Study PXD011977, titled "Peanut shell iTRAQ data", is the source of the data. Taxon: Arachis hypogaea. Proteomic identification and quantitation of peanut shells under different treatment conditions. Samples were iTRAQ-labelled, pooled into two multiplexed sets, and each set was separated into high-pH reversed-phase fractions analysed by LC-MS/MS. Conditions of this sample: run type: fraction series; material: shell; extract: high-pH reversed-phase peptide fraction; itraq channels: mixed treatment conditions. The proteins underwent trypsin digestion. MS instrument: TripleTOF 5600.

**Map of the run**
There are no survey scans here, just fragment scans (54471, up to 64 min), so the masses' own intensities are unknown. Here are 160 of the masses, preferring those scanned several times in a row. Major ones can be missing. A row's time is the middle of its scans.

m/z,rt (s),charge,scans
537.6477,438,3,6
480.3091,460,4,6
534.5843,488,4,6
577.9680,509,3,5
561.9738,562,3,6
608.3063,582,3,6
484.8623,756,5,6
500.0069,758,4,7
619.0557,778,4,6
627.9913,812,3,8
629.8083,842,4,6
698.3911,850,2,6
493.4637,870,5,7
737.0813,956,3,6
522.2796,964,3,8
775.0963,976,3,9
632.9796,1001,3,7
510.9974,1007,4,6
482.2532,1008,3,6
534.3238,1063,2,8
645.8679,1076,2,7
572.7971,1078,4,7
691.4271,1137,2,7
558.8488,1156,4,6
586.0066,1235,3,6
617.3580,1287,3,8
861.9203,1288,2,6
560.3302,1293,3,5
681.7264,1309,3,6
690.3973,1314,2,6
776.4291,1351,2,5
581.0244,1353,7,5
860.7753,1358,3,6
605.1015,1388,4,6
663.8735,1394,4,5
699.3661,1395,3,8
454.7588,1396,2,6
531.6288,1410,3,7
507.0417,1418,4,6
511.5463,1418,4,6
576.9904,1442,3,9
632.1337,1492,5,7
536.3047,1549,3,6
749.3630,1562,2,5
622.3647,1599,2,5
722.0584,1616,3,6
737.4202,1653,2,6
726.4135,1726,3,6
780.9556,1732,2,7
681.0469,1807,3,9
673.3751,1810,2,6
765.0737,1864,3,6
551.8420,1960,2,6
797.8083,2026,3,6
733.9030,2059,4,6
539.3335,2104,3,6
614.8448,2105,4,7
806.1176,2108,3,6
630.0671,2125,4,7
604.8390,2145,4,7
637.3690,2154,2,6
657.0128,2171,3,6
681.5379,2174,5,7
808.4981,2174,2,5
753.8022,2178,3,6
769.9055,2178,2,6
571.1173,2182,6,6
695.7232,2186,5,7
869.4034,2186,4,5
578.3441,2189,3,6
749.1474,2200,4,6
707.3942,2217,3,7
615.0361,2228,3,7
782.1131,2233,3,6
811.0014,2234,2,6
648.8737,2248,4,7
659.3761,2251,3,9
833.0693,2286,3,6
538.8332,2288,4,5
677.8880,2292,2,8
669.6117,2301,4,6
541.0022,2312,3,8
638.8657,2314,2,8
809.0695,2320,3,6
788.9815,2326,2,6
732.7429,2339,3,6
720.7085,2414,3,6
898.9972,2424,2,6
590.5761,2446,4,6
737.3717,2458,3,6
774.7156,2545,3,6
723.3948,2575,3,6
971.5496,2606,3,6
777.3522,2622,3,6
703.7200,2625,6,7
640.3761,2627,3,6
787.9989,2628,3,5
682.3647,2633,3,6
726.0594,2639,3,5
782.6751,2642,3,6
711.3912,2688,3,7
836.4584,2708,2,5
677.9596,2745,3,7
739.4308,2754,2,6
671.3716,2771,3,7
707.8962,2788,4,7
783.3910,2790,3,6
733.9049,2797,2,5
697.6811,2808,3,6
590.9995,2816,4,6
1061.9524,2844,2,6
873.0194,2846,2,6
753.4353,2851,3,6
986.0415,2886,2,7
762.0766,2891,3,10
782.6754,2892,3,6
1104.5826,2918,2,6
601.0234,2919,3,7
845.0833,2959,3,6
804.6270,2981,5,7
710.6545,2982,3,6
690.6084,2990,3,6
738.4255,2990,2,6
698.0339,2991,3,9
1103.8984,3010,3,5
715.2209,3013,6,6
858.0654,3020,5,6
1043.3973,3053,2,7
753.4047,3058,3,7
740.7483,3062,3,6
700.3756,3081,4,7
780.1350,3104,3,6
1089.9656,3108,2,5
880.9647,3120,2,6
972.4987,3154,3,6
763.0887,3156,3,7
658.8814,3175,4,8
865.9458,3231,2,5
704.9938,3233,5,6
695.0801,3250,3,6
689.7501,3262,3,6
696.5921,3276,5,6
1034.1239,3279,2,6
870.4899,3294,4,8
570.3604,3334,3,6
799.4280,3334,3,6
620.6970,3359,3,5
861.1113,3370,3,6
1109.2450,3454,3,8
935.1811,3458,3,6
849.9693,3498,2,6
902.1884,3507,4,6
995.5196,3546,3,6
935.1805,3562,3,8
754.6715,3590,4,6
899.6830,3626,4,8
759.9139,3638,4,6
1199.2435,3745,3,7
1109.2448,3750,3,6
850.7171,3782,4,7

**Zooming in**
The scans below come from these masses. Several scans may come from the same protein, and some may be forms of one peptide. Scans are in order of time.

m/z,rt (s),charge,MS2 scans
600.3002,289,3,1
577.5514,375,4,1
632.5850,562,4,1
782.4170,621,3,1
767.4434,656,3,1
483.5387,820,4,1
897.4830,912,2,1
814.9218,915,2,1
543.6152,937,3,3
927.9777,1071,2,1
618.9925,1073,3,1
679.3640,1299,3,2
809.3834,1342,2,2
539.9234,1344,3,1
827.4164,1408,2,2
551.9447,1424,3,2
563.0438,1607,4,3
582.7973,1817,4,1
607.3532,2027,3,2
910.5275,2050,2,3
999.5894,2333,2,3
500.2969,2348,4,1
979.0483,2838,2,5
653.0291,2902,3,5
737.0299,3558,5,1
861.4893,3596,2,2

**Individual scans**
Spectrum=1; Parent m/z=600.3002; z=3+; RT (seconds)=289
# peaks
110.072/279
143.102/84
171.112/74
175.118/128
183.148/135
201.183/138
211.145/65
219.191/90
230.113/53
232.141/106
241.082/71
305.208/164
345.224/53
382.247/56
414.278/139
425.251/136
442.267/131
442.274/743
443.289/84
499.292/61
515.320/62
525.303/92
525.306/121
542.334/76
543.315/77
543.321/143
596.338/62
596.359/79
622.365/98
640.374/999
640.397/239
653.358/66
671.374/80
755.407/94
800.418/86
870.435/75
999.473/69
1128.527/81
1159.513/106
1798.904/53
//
Peaks accounted for: {"imm. H": 110.072, "internal-IG": 171.112, "y1": 175.118, "internal-PI-28": 183.148, "internal-PI": 211.145, "internal-TQ": 230.113, "y2": 232.141, "y3": 345.224, "a1": 414.278, "y4-17": 425.251, "b1": 442.274, "a2": 515.320, "b2-18": 525.306, "b2": 543.321, "y6-18": 622.365, "y6": 640.374, "b3-18": 653.358, "b3": 671.374, "y7": 755.407, "b4": 800.418, "y8": 870.435, "y9": 999.473, "y10": 1128.527, "b7": 1159.513}
Rank 1: (itraq8)-HTQEEDDPTPIGR, very strong, 99%
Protein: TauD/TfdA-like domain-containing protein (Ahy_B08g094426, A0A444Y958)

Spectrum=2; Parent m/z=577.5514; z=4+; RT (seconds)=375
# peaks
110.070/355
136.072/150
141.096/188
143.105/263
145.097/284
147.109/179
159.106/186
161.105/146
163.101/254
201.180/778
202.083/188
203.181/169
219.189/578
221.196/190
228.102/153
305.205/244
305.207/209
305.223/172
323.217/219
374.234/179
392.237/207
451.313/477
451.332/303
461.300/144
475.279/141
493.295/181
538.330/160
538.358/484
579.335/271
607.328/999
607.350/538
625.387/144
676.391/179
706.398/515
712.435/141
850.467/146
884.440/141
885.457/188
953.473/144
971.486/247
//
Peaks accounted for: {"b1": 392.237, "y1": 451.313, "b2-18": 475.279, "b2": 493.295, "y2": 538.358, "a3": 579.335, "b3": 607.328, "y3": 625.387, "b4": 706.398, "b6": 850.467, "y6": 884.440, "y7-18": 953.473, "y7": 971.486}
Rank 1: (itraq8)-STNVSGTASNLSN(deam)GSSSK(itraq8), strong, 90%
Protein: J domain-containing protein (Ahy_A09g042065, A0A445BEM8)

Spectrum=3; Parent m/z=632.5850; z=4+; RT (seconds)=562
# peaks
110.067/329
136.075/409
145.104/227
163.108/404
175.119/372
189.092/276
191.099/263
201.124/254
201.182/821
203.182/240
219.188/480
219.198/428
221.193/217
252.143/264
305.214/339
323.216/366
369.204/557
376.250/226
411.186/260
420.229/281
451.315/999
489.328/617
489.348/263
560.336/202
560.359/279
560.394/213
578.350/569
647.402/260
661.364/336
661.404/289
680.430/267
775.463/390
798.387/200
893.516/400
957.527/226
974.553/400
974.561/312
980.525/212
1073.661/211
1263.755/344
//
Peaks accounted for: no ion series assigned
Rank 1: unknown

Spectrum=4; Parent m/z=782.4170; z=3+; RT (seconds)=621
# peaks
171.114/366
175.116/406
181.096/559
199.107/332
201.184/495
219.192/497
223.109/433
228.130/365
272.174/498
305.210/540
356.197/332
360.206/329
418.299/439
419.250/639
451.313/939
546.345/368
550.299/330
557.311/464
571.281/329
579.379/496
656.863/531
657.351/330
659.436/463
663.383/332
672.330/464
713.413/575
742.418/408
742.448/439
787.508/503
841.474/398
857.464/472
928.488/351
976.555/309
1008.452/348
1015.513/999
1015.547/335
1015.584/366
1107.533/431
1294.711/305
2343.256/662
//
Peaks accounted for: {"tag ion": 305.210, "b1": 418.299, "y1": 451.313, "b2": 546.345, "b3": 659.436, "b4": 787.508}
Rank 1: (itraq8)-LQLQQESGSASASSESK(itraq8), strong, 90%
Protein: G-patch domain-containing protein (Ahy_A06g027268, A0A445CN31)

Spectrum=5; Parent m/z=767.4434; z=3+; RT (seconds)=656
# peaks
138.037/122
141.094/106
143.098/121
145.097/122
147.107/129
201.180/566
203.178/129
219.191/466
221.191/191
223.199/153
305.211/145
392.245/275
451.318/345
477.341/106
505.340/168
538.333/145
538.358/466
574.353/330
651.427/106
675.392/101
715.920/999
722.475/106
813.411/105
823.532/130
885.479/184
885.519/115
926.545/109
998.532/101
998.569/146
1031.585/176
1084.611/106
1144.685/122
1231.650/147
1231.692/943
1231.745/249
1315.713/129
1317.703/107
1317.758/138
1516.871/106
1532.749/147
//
Peaks accounted for: no ion series assigned
Rank 1: no reliable match

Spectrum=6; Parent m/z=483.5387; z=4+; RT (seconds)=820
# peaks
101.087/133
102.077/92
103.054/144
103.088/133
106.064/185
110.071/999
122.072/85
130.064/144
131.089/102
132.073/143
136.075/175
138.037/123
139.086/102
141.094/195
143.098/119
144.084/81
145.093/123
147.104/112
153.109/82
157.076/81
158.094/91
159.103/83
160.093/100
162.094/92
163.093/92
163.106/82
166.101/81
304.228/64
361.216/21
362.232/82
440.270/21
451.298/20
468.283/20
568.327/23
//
Peaks accounted for: no ion series assigned
Rank 1: none found

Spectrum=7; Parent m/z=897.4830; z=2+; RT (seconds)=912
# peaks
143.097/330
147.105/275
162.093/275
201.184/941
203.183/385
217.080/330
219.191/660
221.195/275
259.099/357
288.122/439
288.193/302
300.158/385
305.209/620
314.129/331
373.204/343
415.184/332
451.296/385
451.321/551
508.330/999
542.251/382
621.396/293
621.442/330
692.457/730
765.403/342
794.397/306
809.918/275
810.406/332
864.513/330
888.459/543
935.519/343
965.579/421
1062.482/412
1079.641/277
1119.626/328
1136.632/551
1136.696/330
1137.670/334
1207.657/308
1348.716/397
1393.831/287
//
Peaks accounted for: {"b2": 217.080, "b3": 288.122, "tag ion": 305.209, "y1": 451.321, "y2": 508.330, "y4": 692.457, "precursor-18^2": 888.459, "y7": 965.579, "y8": 1079.641, "y9-17": 1119.626, "y9": 1136.632}
Rank 1: TDALDAAGNTTAAIGK(itraq8), strong, 90%
Protein: H(+)-exporting diphosphatase (Ahy_A09g046664, A0A445BQJ6)

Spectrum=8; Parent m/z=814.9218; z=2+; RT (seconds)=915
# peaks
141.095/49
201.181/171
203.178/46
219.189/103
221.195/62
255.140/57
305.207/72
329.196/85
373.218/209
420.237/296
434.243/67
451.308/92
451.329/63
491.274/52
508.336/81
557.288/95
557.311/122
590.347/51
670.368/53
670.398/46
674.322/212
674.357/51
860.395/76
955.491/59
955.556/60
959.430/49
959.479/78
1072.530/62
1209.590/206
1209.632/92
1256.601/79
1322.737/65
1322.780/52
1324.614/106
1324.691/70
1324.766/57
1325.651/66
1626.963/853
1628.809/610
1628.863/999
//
Peaks accounted for: {"y2-17": 255.140, "y3": 373.218, "b1": 420.237, "b2": 557.288, "b3": 670.368, "y5": 674.322, "y7": 860.395, "b6": 955.491, "y9": 1072.530, "y10": 1209.590, "b8": 1256.601}
Rank 1: (itraq8)-DHIVADWDTPR, very strong, 99%
Protein: (S)-2-hydroxy-acid oxidase (Ahy_A07g036955, A0A445CHH2)

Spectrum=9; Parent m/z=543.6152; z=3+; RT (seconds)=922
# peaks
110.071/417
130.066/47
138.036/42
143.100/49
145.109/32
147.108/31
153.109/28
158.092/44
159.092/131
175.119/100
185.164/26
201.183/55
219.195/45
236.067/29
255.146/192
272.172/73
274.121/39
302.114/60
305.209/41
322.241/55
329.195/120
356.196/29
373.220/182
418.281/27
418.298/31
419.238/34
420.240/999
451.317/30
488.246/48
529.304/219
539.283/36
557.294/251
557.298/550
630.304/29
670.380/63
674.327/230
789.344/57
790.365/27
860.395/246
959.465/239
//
Same neutral mass as scan 8, in a different charge state and at about the same time. Shared peaks include scan 8's b1, b2, b3, y3, y5 and y7.
Peaks accounted for: {"imm. H": 110.071, "y1-17": 158.092, "imm. W": 159.092, "y1": 175.119, "y2-17": 255.146, "y2": 272.172, "internal-DW-28": 274.121, "internal-DW": 302.114, "y3-17": 356.196, "y3": 373.220, "b1": 420.240, "y4": 488.246, "a2": 529.304, "b2-18": 539.283, "b2": 557.298, "b3": 670.380, "y5": 674.327, "y6": 789.344, "y7": 860.395, "y8": 959.465}
Rank 1: (itraq8)-DHIVADWDTPR, very strong, 99%
Protein: (S)-2-hydroxy-acid oxidase (Ahy_A07g036955, A0A445CHH2)

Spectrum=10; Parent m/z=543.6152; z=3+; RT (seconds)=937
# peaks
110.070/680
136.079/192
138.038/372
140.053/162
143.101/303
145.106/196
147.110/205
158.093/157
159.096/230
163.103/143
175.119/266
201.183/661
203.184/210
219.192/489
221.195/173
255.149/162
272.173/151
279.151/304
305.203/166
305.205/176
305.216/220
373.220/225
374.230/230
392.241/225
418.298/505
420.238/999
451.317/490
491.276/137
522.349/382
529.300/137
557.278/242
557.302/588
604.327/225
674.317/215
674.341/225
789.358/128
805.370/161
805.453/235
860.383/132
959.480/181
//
Same precursor as scan 9 and at about the same time. The peaks in common include scan 9's b1, b2, y1, y2, y3, y5, y6 and y7.
Peaks accounted for: {"imm. H": 110.070, "y1-17": 158.093, "y1": 175.119, "y2-17": 255.149, "y2": 272.173, "b2^2": 279.151, "y3": 373.220, "a1": 392.241, "b1": 420.238, "a2": 529.300, "b2": 557.302, "y5": 674.317, "y6": 789.358, "y7": 860.383}
Rank 1: (itraq8)-DHIVADWDTPR, very strong, 99%
Protein: (S)-2-hydroxy-acid oxidase (Ahy_A07g036955, A0A445CHH2)

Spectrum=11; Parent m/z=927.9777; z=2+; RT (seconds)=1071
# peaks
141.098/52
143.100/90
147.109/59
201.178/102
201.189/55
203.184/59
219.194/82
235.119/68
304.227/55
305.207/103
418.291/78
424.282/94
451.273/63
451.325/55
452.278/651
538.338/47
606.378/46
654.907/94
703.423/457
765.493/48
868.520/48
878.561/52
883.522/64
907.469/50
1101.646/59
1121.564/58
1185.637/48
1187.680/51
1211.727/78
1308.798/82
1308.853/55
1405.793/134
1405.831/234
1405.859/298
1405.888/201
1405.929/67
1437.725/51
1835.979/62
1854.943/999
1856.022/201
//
Peaks accounted for: {"b1": 418.291, "y8": 907.469, "y10": 1121.564, "precursor": 1854.943}
Rank 1: (itraq8)-LNSDDVEIQYGAAR, weak, 60%; else none of these, weak, 40%
Protein: Proline iminopeptidase (Ahy_A10g050906, A0A445BAT6), if the peptide is right

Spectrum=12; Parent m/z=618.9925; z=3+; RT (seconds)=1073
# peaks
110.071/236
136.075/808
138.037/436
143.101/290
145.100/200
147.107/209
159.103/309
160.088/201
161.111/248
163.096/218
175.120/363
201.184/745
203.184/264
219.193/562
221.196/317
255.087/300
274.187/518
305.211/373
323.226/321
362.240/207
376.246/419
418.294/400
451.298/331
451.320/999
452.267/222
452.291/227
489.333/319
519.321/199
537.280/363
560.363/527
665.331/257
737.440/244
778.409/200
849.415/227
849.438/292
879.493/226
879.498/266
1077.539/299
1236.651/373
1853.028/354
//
Peaks accounted for: {"imm. Y": 136.075, "y3^2": 159.103, "y1": 175.120, "tag ion": 305.211, "b1": 418.294, "y5": 537.280, "y6": 665.331, "y7": 778.409, "b5": 849.415, "b7": 1077.539}
Rank 1: (itraq8)-LNSDDVEIQYGAAR, very strong, 99%
Protein: Proline iminopeptidase (Ahy_A10g050906, A0A445BAT6)

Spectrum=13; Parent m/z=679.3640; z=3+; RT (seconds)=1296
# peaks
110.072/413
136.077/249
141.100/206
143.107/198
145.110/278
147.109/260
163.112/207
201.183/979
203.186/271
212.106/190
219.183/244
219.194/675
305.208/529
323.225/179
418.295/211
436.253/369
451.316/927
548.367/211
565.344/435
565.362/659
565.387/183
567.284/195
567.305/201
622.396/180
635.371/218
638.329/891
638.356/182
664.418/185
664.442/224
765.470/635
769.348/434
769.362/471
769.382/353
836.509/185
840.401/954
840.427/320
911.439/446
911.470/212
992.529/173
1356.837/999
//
Peaks accounted for: {"tag ion": 305.208, "b1": 436.253, "y1": 451.316, "y2": 565.362, "b2": 567.284, "b3": 638.329, "y3": 664.418, "y4": 765.470, "b4": 769.362, "y5": 836.509, "b5": 840.401, "b6": 911.439}
Rank 1: (itraq8)-MMAMAATSTATVNK(itraq8), very strong, 99%
Protein: ubiquitinyl hydrolase 1 (Ahy_A05g021852, A0A444YX62)

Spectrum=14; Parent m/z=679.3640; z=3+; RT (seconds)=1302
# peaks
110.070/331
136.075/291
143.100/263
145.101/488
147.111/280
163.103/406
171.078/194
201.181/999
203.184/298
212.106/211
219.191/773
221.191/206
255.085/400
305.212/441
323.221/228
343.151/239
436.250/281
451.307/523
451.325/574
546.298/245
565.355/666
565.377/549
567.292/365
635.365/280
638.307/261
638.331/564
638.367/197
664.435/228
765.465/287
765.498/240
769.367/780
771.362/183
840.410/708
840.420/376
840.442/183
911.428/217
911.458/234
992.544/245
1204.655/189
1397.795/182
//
Same precursor as scan 13 and at about the same time. Recurring here: that scan's b2, b3, b4, b5, b6, y1, y2 and y4.
Peaks accounted for: {"tag ion": 305.212, "b1": 436.250, "y1": 451.325, "y2": 565.355, "b2": 567.292, "b3": 638.331, "y3": 664.435, "y4": 765.465, "b4": 769.367, "b5": 840.410, "b6": 911.458}
Rank 1: (itraq8)-MMAMAATSTATVNK(itraq8), very strong, 99%
Protein: ubiquitinyl hydrolase 1 (Ahy_A05g021852, A0A444YX62)

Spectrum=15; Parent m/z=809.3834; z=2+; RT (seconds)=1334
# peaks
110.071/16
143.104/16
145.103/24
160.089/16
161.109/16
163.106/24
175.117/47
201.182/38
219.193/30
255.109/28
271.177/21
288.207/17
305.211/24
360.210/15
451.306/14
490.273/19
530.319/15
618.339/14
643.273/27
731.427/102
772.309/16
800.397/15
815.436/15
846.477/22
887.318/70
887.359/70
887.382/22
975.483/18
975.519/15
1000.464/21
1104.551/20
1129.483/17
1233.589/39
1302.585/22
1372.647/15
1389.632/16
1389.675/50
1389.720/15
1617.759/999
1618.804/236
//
Peaks accounted for: {"y1": 175.117, "y2-17": 271.177, "y2": 288.207, "y4": 490.273, "y5": 618.339, "b5": 643.273, "y6": 731.427, "b6": 772.309, "y8": 975.483, "y9": 1104.551, "y10": 1233.589, "y11-17": 1372.647, "y11": 1389.675, "precursor": 1617.759}
Rank 1: (ac)-ADREEEDLQMAIR, very strong, 99%
Protein: ubiquitinyl hydrolase 1 (Ahy_A05g021852, A0A444YX62)

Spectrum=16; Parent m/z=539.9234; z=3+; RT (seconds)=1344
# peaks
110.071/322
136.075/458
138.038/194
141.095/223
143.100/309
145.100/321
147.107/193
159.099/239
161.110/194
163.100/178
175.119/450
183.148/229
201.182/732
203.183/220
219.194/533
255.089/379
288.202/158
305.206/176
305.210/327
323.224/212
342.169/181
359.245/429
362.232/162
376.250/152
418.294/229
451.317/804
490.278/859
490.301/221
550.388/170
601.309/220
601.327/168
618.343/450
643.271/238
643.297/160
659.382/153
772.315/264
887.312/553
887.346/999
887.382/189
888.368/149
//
The same neutral mass as scan 15, at another charge and at about the same time. The peaks in common include that scan's b5, b6, y1, y2, y4 and y5.
Peaks accounted for: {"y1": 175.119, "y2": 288.202, "y3": 359.245, "y4": 490.278, "y5-17": 601.309, "y5": 618.343, "b5": 643.271, "b6": 772.315, "b7": 887.346}
Rank 1: (ac)-ADREEEDLQMAIR, very strong, 99%
Protein: ubiquitinyl hydrolase 1 (Ahy_A05g021852, A0A444YX62)

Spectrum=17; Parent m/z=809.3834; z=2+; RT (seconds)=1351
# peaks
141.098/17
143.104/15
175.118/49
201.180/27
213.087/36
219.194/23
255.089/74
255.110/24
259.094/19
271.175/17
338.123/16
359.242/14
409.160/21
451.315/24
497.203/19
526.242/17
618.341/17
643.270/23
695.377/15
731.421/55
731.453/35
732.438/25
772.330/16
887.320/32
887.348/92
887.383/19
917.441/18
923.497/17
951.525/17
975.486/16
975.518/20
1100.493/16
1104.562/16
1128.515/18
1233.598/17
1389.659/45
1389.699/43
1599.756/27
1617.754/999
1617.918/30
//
Same precursor as scan 15 and at about the same time. The peaks in common include that scan's b5, y1, y5, y6, y8, y10 and y11.
Peaks accounted for: {"y1": 175.118, "y2-17": 271.175, "y3": 359.242, "b4-17": 497.203, "y5": 618.341, "b5": 643.270, "y6": 731.421, "b7": 887.348, "y8": 975.486, "y10": 1233.598, "y11": 1389.659, "precursor": 1617.754}
Rank 1: (ac)-ADREEEDLQMAIR, very strong, 99%
Protein: ubiquitinyl hydrolase 1 (Ahy_A05g021852, A0A444YX62)

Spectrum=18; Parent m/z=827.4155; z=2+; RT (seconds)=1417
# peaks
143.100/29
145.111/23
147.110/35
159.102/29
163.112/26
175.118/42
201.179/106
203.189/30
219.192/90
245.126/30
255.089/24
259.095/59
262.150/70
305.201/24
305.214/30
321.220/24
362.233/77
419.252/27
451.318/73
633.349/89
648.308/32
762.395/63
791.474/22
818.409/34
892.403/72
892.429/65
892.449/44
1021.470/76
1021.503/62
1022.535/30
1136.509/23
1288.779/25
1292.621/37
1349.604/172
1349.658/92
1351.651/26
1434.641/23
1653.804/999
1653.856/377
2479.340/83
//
Peaks accounted for: {"y1": 175.118, "y2-17": 245.126, "y2": 262.150, "tag ion": 305.214, "b1": 362.233, "b2": 419.252, "b4": 633.349, "y5": 648.308, "b5": 762.395, "precursor-18^2": 818.409, "y7": 892.429, "y8": 1021.470, "precursor": 1653.804}
Rank 1: (itraq8)-GGVDEPFAWESR, very strong, 99%
Protein: Ribonuclease (Ahy_A08g041069, A0A445C1J4)

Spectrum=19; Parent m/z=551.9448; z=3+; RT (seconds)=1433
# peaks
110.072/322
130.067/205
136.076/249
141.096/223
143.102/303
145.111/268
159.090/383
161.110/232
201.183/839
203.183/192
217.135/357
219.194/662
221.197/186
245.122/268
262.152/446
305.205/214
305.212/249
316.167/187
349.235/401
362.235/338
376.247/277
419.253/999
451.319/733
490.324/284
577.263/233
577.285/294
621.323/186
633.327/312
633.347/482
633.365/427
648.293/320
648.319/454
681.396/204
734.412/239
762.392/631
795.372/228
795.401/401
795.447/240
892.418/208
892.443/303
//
Same neutral mass as scan 18, in a different charge state and at about the same time. The peaks in common include that scan's b1, b2, b4, b5, y2, y5 and y7.
Peaks accounted for: {"imm. W": 159.090, "y2-17": 245.122, "y2": 262.152, "tag ion": 305.212, "internal-PFA": 316.167, "b1": 362.235, "b2": 419.253, "a3": 490.324, "y4": 577.263, "b4": 633.347, "y5": 648.319, "b5": 762.392, "y6": 795.372, "y7": 892.443}
Rank 1: (itraq8)-GGVDEPFAWESR, very strong, 99%
Protein: Ribonuclease (Ahy_A08g041069, A0A445C1J4)

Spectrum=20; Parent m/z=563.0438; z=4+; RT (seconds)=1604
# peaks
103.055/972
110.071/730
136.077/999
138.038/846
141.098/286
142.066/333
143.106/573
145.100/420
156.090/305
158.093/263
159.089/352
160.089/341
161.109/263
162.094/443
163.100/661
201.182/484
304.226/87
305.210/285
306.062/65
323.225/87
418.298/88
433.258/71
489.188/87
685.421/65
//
Peaks accounted for: no ion series assigned
Rank 1: unidentified

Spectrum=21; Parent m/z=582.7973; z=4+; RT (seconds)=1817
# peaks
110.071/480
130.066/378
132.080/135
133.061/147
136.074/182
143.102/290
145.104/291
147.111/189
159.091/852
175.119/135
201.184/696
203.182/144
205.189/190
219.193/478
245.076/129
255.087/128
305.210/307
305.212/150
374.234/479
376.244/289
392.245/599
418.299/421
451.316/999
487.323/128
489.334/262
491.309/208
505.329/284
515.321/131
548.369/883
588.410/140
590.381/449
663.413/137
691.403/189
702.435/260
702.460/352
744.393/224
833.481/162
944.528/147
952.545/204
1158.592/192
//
Peaks accounted for: {"imm. H": 110.071, "imm. W": 159.091, "tag ion": 305.212, "b1": 392.245, "y1": 451.316, "b2-18": 487.323, "b2": 505.329, "y2": 548.369, "a3": 663.413, "b3": 691.403, "b7-18": 1158.592}
Rank 1: (itraq8)-SIWFNHSMGWDDPK(itraq8), strong, 90%
Protein: TauD/TfdA-like domain-containing protein (Ahy_B08g094426, A0A444Y958)

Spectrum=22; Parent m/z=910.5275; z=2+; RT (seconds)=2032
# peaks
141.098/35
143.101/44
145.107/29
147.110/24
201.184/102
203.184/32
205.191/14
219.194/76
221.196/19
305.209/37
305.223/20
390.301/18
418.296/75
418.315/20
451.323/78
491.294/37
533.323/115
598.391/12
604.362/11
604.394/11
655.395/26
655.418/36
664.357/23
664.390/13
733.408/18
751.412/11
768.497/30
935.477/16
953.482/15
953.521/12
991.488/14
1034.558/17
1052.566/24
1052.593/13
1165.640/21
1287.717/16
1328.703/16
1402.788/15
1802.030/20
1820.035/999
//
Peaks accounted for: {"a1": 390.301, "b1": 418.296, "y1": 451.323, "b2": 533.323, "y2": 598.391, "y3": 655.418, "b3": 664.357, "y4": 768.497, "b6-18": 935.477, "b6": 953.482, "b7-18": 1034.558, "b7": 1052.566, "b8": 1165.640, "y9": 1287.717, "precursor": 1820.035}
Rank 1: (itraq8)-IDMSTTVLGFK(itraq8), very strong, 99%
Protein: (S)-2-hydroxy-acid oxidase (Ahy_A07g036955, A0A445CHH2)

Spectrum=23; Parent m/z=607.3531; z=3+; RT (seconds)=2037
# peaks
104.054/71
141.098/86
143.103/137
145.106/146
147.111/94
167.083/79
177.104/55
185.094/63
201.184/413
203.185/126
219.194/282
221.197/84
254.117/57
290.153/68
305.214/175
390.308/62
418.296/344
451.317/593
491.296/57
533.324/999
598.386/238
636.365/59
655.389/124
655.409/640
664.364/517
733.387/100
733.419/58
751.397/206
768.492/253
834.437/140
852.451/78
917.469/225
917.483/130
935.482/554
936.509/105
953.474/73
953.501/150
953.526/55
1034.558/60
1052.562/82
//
Same neutral mass as scan 22, at another charge and at about the same time. The peaks in common include that scan's b2, b3, b6, b7, y1, y2, y3 and y4.
Peaks accounted for: {"imm. M": 104.054, "tag ion": 305.214, "a1": 390.308, "b1": 418.296, "y1": 451.317, "b2": 533.324, "y2": 598.386, "a3": 636.365, "y3": 655.409, "b3": 664.364, "b4-18": 733.387, "b4": 751.397, "y4": 768.492, "b5-18": 834.437, "b5": 852.451, "b6-18": 935.482, "b6": 953.501, "b7-18": 1034.558, "b7": 1052.562}
Rank 1: (itraq8)-IDMSTTVLGFK(itraq8), very strong, 99%
Protein: (S)-2-hydroxy-acid oxidase (Ahy_A07g036955, A0A445CHH2)

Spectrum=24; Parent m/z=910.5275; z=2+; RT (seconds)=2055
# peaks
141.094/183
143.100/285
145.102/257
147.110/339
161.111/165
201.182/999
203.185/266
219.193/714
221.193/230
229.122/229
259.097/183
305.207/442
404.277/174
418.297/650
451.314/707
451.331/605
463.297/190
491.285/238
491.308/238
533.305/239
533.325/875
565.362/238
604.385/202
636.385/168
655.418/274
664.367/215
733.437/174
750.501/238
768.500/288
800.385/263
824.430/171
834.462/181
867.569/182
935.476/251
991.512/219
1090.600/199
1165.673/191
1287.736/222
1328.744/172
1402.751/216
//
Same precursor as scan 22 and at about the same time. The peaks in common include scan 22's b1, b2, b3, y1, y3, y4 and y9.
Peaks accounted for: {"b1": 418.297, "y1": 451.314, "b2": 533.325, "y3": 655.418, "b3": 664.367, "y4": 768.500, "y5": 867.569, "b6-18": 935.476, "y9": 1287.736, "y10": 1402.751}
Rank 1: (itraq8)-IDMSTTVLGFK(itraq8), very strong, 99%
Protein: (S)-2-hydroxy-acid oxidase (Ahy_A07g036955, A0A445CHH2)

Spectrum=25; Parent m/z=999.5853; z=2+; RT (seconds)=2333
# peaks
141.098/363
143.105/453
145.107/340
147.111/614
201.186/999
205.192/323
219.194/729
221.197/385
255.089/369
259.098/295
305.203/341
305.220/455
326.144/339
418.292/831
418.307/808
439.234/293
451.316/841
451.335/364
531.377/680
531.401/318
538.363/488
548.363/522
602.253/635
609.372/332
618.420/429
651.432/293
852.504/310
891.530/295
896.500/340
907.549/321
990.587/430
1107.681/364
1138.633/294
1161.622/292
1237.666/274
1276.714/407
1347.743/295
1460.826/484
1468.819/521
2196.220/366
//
Peaks accounted for: {"b1": 418.292, "y1": 451.316, "b2": 531.377, "b3": 618.420, "y3": 651.432, "y6": 907.549, "precursor-18^2": 990.587, "y8": 1107.681, "b10": 1276.714, "b11": 1347.743, "b12": 1460.826}
Rank 1: (itraq8)-LLSGSESLANALSK(itraq8), very strong, 99%
Protein: Ureidoglycolate hydrolase (Ahy_B09g097930, A0A444XQR9)

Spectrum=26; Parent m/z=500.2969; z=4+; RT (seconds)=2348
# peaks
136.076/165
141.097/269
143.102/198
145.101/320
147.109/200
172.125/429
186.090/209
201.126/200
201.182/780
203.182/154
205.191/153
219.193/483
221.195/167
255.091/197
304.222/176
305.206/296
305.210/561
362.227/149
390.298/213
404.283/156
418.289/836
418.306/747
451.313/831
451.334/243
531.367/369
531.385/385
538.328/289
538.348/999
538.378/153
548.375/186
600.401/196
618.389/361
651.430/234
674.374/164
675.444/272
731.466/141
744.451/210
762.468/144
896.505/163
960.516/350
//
Same neutral mass as scan 25, at another charge and at about the same time. Shared peaks include that scan's b1, b2, y1 and y3.
Peaks accounted for: {"tag ion": 305.210, "a1": 390.298, "b1": 418.289, "y1": 451.313, "b2": 531.385, "y2": 538.348, "b3-18": 600.401, "y3": 651.430, "b4": 675.444, "b5-18": 744.451, "b5": 762.468, "b7-18": 960.516}
Rank 1: (itraq8)-LLSGSESLANALSK(itraq8), very strong, 99%
Protein: Ureidoglycolate hydrolase (Ahy_B09g097930, A0A444XQR9)

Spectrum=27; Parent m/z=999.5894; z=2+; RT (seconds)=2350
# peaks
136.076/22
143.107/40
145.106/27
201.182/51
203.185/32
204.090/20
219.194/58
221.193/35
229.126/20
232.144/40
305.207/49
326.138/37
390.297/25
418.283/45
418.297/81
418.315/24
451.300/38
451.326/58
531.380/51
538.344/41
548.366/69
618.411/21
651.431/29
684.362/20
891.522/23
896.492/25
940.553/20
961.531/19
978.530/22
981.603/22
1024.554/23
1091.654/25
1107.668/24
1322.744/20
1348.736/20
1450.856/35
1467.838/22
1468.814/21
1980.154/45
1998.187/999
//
The same neutral mass as scan 26, at another charge and at about the same time. The peaks in common include that scan's b1, b2, y2 and y3.
Peaks accounted for: {"a1": 390.297, "b1": 418.297, "y1": 451.326, "b2": 531.380, "y2": 538.344, "b3": 618.411, "y3": 651.431, "b6": 891.522, "b7": 978.530, "y8": 1107.668}
Rank 1: (itraq8)-LLSGSESLANALSK(itraq8), very strong, 99%
Protein: Ureidoglycolate hydrolase (Ahy_B09g097930, A0A444XQR9)

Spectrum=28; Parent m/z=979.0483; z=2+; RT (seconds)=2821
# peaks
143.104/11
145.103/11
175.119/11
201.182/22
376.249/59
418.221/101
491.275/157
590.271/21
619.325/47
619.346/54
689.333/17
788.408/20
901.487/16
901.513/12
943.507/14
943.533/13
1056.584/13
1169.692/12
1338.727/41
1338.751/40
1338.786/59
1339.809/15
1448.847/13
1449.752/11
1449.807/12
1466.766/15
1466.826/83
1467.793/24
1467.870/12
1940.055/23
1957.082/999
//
Peaks accounted for: {"y1": 175.119, "b1": 376.249, "y3": 418.221, "b2": 491.275, "y5": 590.271, "b3": 619.325, "y6": 689.333, "y7": 788.408, "y8": 901.487, "b6": 943.507, "b7": 1056.584, "b8": 1169.692, "y12": 1338.751, "y13-17": 1449.807, "y13": 1466.826, "precursor": 1957.082}
Rank 1: (itraq8)-ADQPLNILVVGDWGR, very strong, 99%
Protein: Purple acid phosphatase (Ahy_B03g061944, A0A444ZSJ4)

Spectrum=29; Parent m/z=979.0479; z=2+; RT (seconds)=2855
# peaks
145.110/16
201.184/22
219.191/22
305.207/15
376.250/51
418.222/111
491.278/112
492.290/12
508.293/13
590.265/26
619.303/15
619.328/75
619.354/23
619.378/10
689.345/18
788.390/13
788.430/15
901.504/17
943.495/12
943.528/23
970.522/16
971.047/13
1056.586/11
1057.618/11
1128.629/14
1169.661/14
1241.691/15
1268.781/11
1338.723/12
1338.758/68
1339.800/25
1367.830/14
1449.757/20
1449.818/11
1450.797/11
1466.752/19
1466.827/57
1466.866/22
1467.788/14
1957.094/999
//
Same precursor as scan 28. The peaks in common include scan 28's b7, y3, y5, y6, y7, y8, y12 and y13.
Peaks accounted for: {"b1": 376.250, "y3": 418.222, "b2": 491.278, "y5": 590.265, "b3": 619.328, "y6": 689.345, "y7": 788.390, "y8": 901.504, "b6": 943.528, "precursor-17^2": 970.522, "b7": 1056.586, "y10": 1128.629, "b8": 1169.661, "y11": 1241.691, "y12": 1338.758, "b10": 1367.830, "y13-17": 1449.757, "y13": 1466.827, "precursor": 1957.094}
Rank 1: (itraq8)-ADQPLNILVVGDWGR, very strong, 99%
Protein: Purple acid phosphatase (Ahy_B03g061944, A0A444ZSJ4)

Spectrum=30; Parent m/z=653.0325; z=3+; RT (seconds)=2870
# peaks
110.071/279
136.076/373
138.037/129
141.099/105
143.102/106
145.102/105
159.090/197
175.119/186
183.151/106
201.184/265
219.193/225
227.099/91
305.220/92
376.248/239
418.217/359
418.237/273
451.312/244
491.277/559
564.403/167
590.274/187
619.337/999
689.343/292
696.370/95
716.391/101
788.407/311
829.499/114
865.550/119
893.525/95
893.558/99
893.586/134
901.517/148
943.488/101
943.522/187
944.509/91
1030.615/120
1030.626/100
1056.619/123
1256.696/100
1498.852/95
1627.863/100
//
Same neutral mass as scan 29, in a different charge state and at about the same time. Shared peaks include that scan's b1, b2, b3, b6, y3, y5, y6 and y7.
Peaks accounted for: {"imm. W": 159.090, "y1": 175.119, "b1": 376.248, "y3": 418.217, "b2": 491.277, "y5": 590.274, "b3": 619.337, "y6": 689.343, "b4": 716.391, "y7": 788.407, "b6": 943.522, "b7": 1056.619}
Rank 1: (itraq8)-ADQPLNILVVGDWGR, very strong, 99%
Protein: Purple acid phosphatase (Ahy_B03g061944, A0A444ZSJ4)

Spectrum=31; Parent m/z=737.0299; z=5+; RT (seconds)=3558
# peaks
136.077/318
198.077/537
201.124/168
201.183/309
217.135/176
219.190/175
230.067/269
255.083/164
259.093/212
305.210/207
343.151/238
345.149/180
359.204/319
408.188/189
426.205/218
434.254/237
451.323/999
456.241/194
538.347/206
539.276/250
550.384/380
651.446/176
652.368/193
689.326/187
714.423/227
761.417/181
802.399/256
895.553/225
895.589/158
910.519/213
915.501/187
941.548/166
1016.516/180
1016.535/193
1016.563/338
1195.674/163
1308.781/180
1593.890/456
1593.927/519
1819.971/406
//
Peaks accounted for: {"tag ion": 305.210, "b1": 434.254, "y1": 451.323, "internal-ELVN": 456.241, "y2": 538.347, "y3": 651.446, "internal-PELVNV": 652.368, "y5": 895.553, "b13^2": 1016.563, "b5": 1195.674, "b6": 1308.781, "b9": 1593.890, "b11": 1819.971}
Rank 1: (itraq8)-EAK(itraq8)EEIGLDPELVNVVTVLEPFLSK(itraq8), strong, 90%
Protein: Nudix hydrolase domain-containing protein (Ahy_A03g011473, A0A445DQU1)

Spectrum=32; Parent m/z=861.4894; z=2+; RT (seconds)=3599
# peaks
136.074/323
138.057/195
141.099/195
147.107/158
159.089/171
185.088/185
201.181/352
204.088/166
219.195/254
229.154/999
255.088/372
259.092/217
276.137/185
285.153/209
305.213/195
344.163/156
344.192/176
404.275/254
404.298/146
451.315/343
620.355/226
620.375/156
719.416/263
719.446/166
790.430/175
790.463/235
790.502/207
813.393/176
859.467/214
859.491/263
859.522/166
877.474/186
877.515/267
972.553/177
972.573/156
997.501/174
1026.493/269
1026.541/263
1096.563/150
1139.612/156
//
Peaks accounted for: {"y2": 229.154, "tag ion": 305.213, "b1": 404.275, "b3": 620.355, "b4": 719.416, "b5": 790.463, "b6-18": 859.491, "b7-18": 972.573}
Rank 1: (itraq8)-VSEVASLFQIDPI, moderate, 65%; else none of these, very weak, 35%
Protein: LysM domain-containing protein (Ahy_Scaffold5g107761, A0A444WQ44), if the peptide is right

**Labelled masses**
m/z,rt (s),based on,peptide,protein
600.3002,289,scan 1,(itraq8)-HTQEEDDPTPIGR,TauD/TfdA-like domain-containing protein (A0A444Y958)
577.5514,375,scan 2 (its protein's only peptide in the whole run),(itraq8)-STNVSGTASNLSN(deam)GSSSK(itraq8),J domain-containing protein (A0A445BEM8) (rests on one peptide)
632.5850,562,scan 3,unlabelled,-
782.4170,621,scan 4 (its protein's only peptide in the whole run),(itraq8)-LQLQQESGSASASSESK(itraq8),G-patch domain-containing protein (A0A445CN31) (rests on one peptide)
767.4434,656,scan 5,unlabelled,-
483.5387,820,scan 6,unlabelled,-
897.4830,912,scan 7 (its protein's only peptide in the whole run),TDALDAAGNTTAAIGK(itraq8),H(+)-exporting diphosphatase (A0A445BQJ6) (rests on one peptide)
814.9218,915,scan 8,(itraq8)-DHIVADWDTPR,(S)-2-hydroxy-acid oxidase (A0A445CHH2)
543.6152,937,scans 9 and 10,(itraq8)-DHIVADWDTPR,(S)-2-hydroxy-acid oxidase (A0A445CHH2)
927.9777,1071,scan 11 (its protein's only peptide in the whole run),(itraq8)-LNSDDVEIQYGAAR (uncertain),"Proline iminopeptidase (A0A445BAT6), if the peptide is right (rests on one peptide)"
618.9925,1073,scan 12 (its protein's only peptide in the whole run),(itraq8)-LNSDDVEIQYGAAR,Proline iminopeptidase (A0A445BAT6) (rests on one peptide)
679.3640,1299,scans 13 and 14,(itraq8)-MMAMAATSTATVNK(itraq8),ubiquitinyl hydrolase 1 (A0A444YX62)
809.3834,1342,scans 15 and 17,(ac)-ADREEEDLQMAIR,ubiquitinyl hydrolase 1 (A0A444YX62)
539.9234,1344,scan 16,(ac)-ADREEEDLQMAIR,ubiquitinyl hydrolase 1 (A0A444YX62)
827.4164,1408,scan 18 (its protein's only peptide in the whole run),(itraq8)-GGVDEPFAWESR,Ribonuclease (A0A445C1J4) (rests on one peptide)
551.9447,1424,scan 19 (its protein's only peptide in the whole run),(itraq8)-GGVDEPFAWESR,Ribonuclease (A0A445C1J4) (rests on one peptide)
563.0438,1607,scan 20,unlabelled,-
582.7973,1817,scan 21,(itraq8)-SIWFNHSMGWDDPK(itraq8),TauD/TfdA-like domain-containing protein (A0A444Y958)
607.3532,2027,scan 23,(itraq8)-IDMSTTVLGFK(itraq8),(S)-2-hydroxy-acid oxidase (A0A445CHH2)
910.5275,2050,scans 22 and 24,(itraq8)-IDMSTTVLGFK(itraq8),(S)-2-hydroxy-acid oxidase (A0A445CHH2)
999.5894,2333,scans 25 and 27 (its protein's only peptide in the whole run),(itraq8)-LLSGSESLANALSK(itraq8),Ureidoglycolate hydrolase (A0A444XQR9) (rests on one peptide)
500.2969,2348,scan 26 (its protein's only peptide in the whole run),(itraq8)-LLSGSESLANALSK(itraq8),Ureidoglycolate hydrolase (A0A444XQR9) (rests on one peptide)
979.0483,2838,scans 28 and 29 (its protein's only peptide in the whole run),(itraq8)-ADQPLNILVVGDWGR,Purple acid phosphatase (A0A444ZSJ4) (rests on one peptide)
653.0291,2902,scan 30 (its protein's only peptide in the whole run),(itraq8)-ADQPLNILVVGDWGR,Purple acid phosphatase (A0A444ZSJ4) (rests on one peptide)
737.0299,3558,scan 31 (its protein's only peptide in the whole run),(itraq8)-EAK(itraq8)EEIGLDPELVNVVTVLEPFLSK(itraq8),Nudix hydrolase domain-containing protein (A0A445DQU1) (rests on one peptide)
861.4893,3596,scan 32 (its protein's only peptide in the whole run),(itraq8)-VSEVASLFQIDPI (uncertain),"LysM domain-containing protein (A0A444WQ44), if the peptide is right (rests on one peptide)"

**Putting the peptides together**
- Scans 1 and 21: 2 peptides of TauD/TfdA-like domain-containing protein (Ahy_B08g094426, A0A444Y958). These scans cover residues 174-186 and 238-251 of its 315 residues.
- Scans 8, 9, 10, 22, 23 and 24: 2 peptides of (S)-2-hydroxy-acid oxidase (Ahy_A07g036955, A0A445CHH2). These scans cover residues 58-68 and 352-362 of its 371 residues.
- Scans 13, 14, 15, 16 and 17: 2 peptides of ubiquitinyl hydrolase 1 (Ahy_A05g021852, A0A444YX62). These scans cover residues 2-14 and 66-79 of its 631 residues.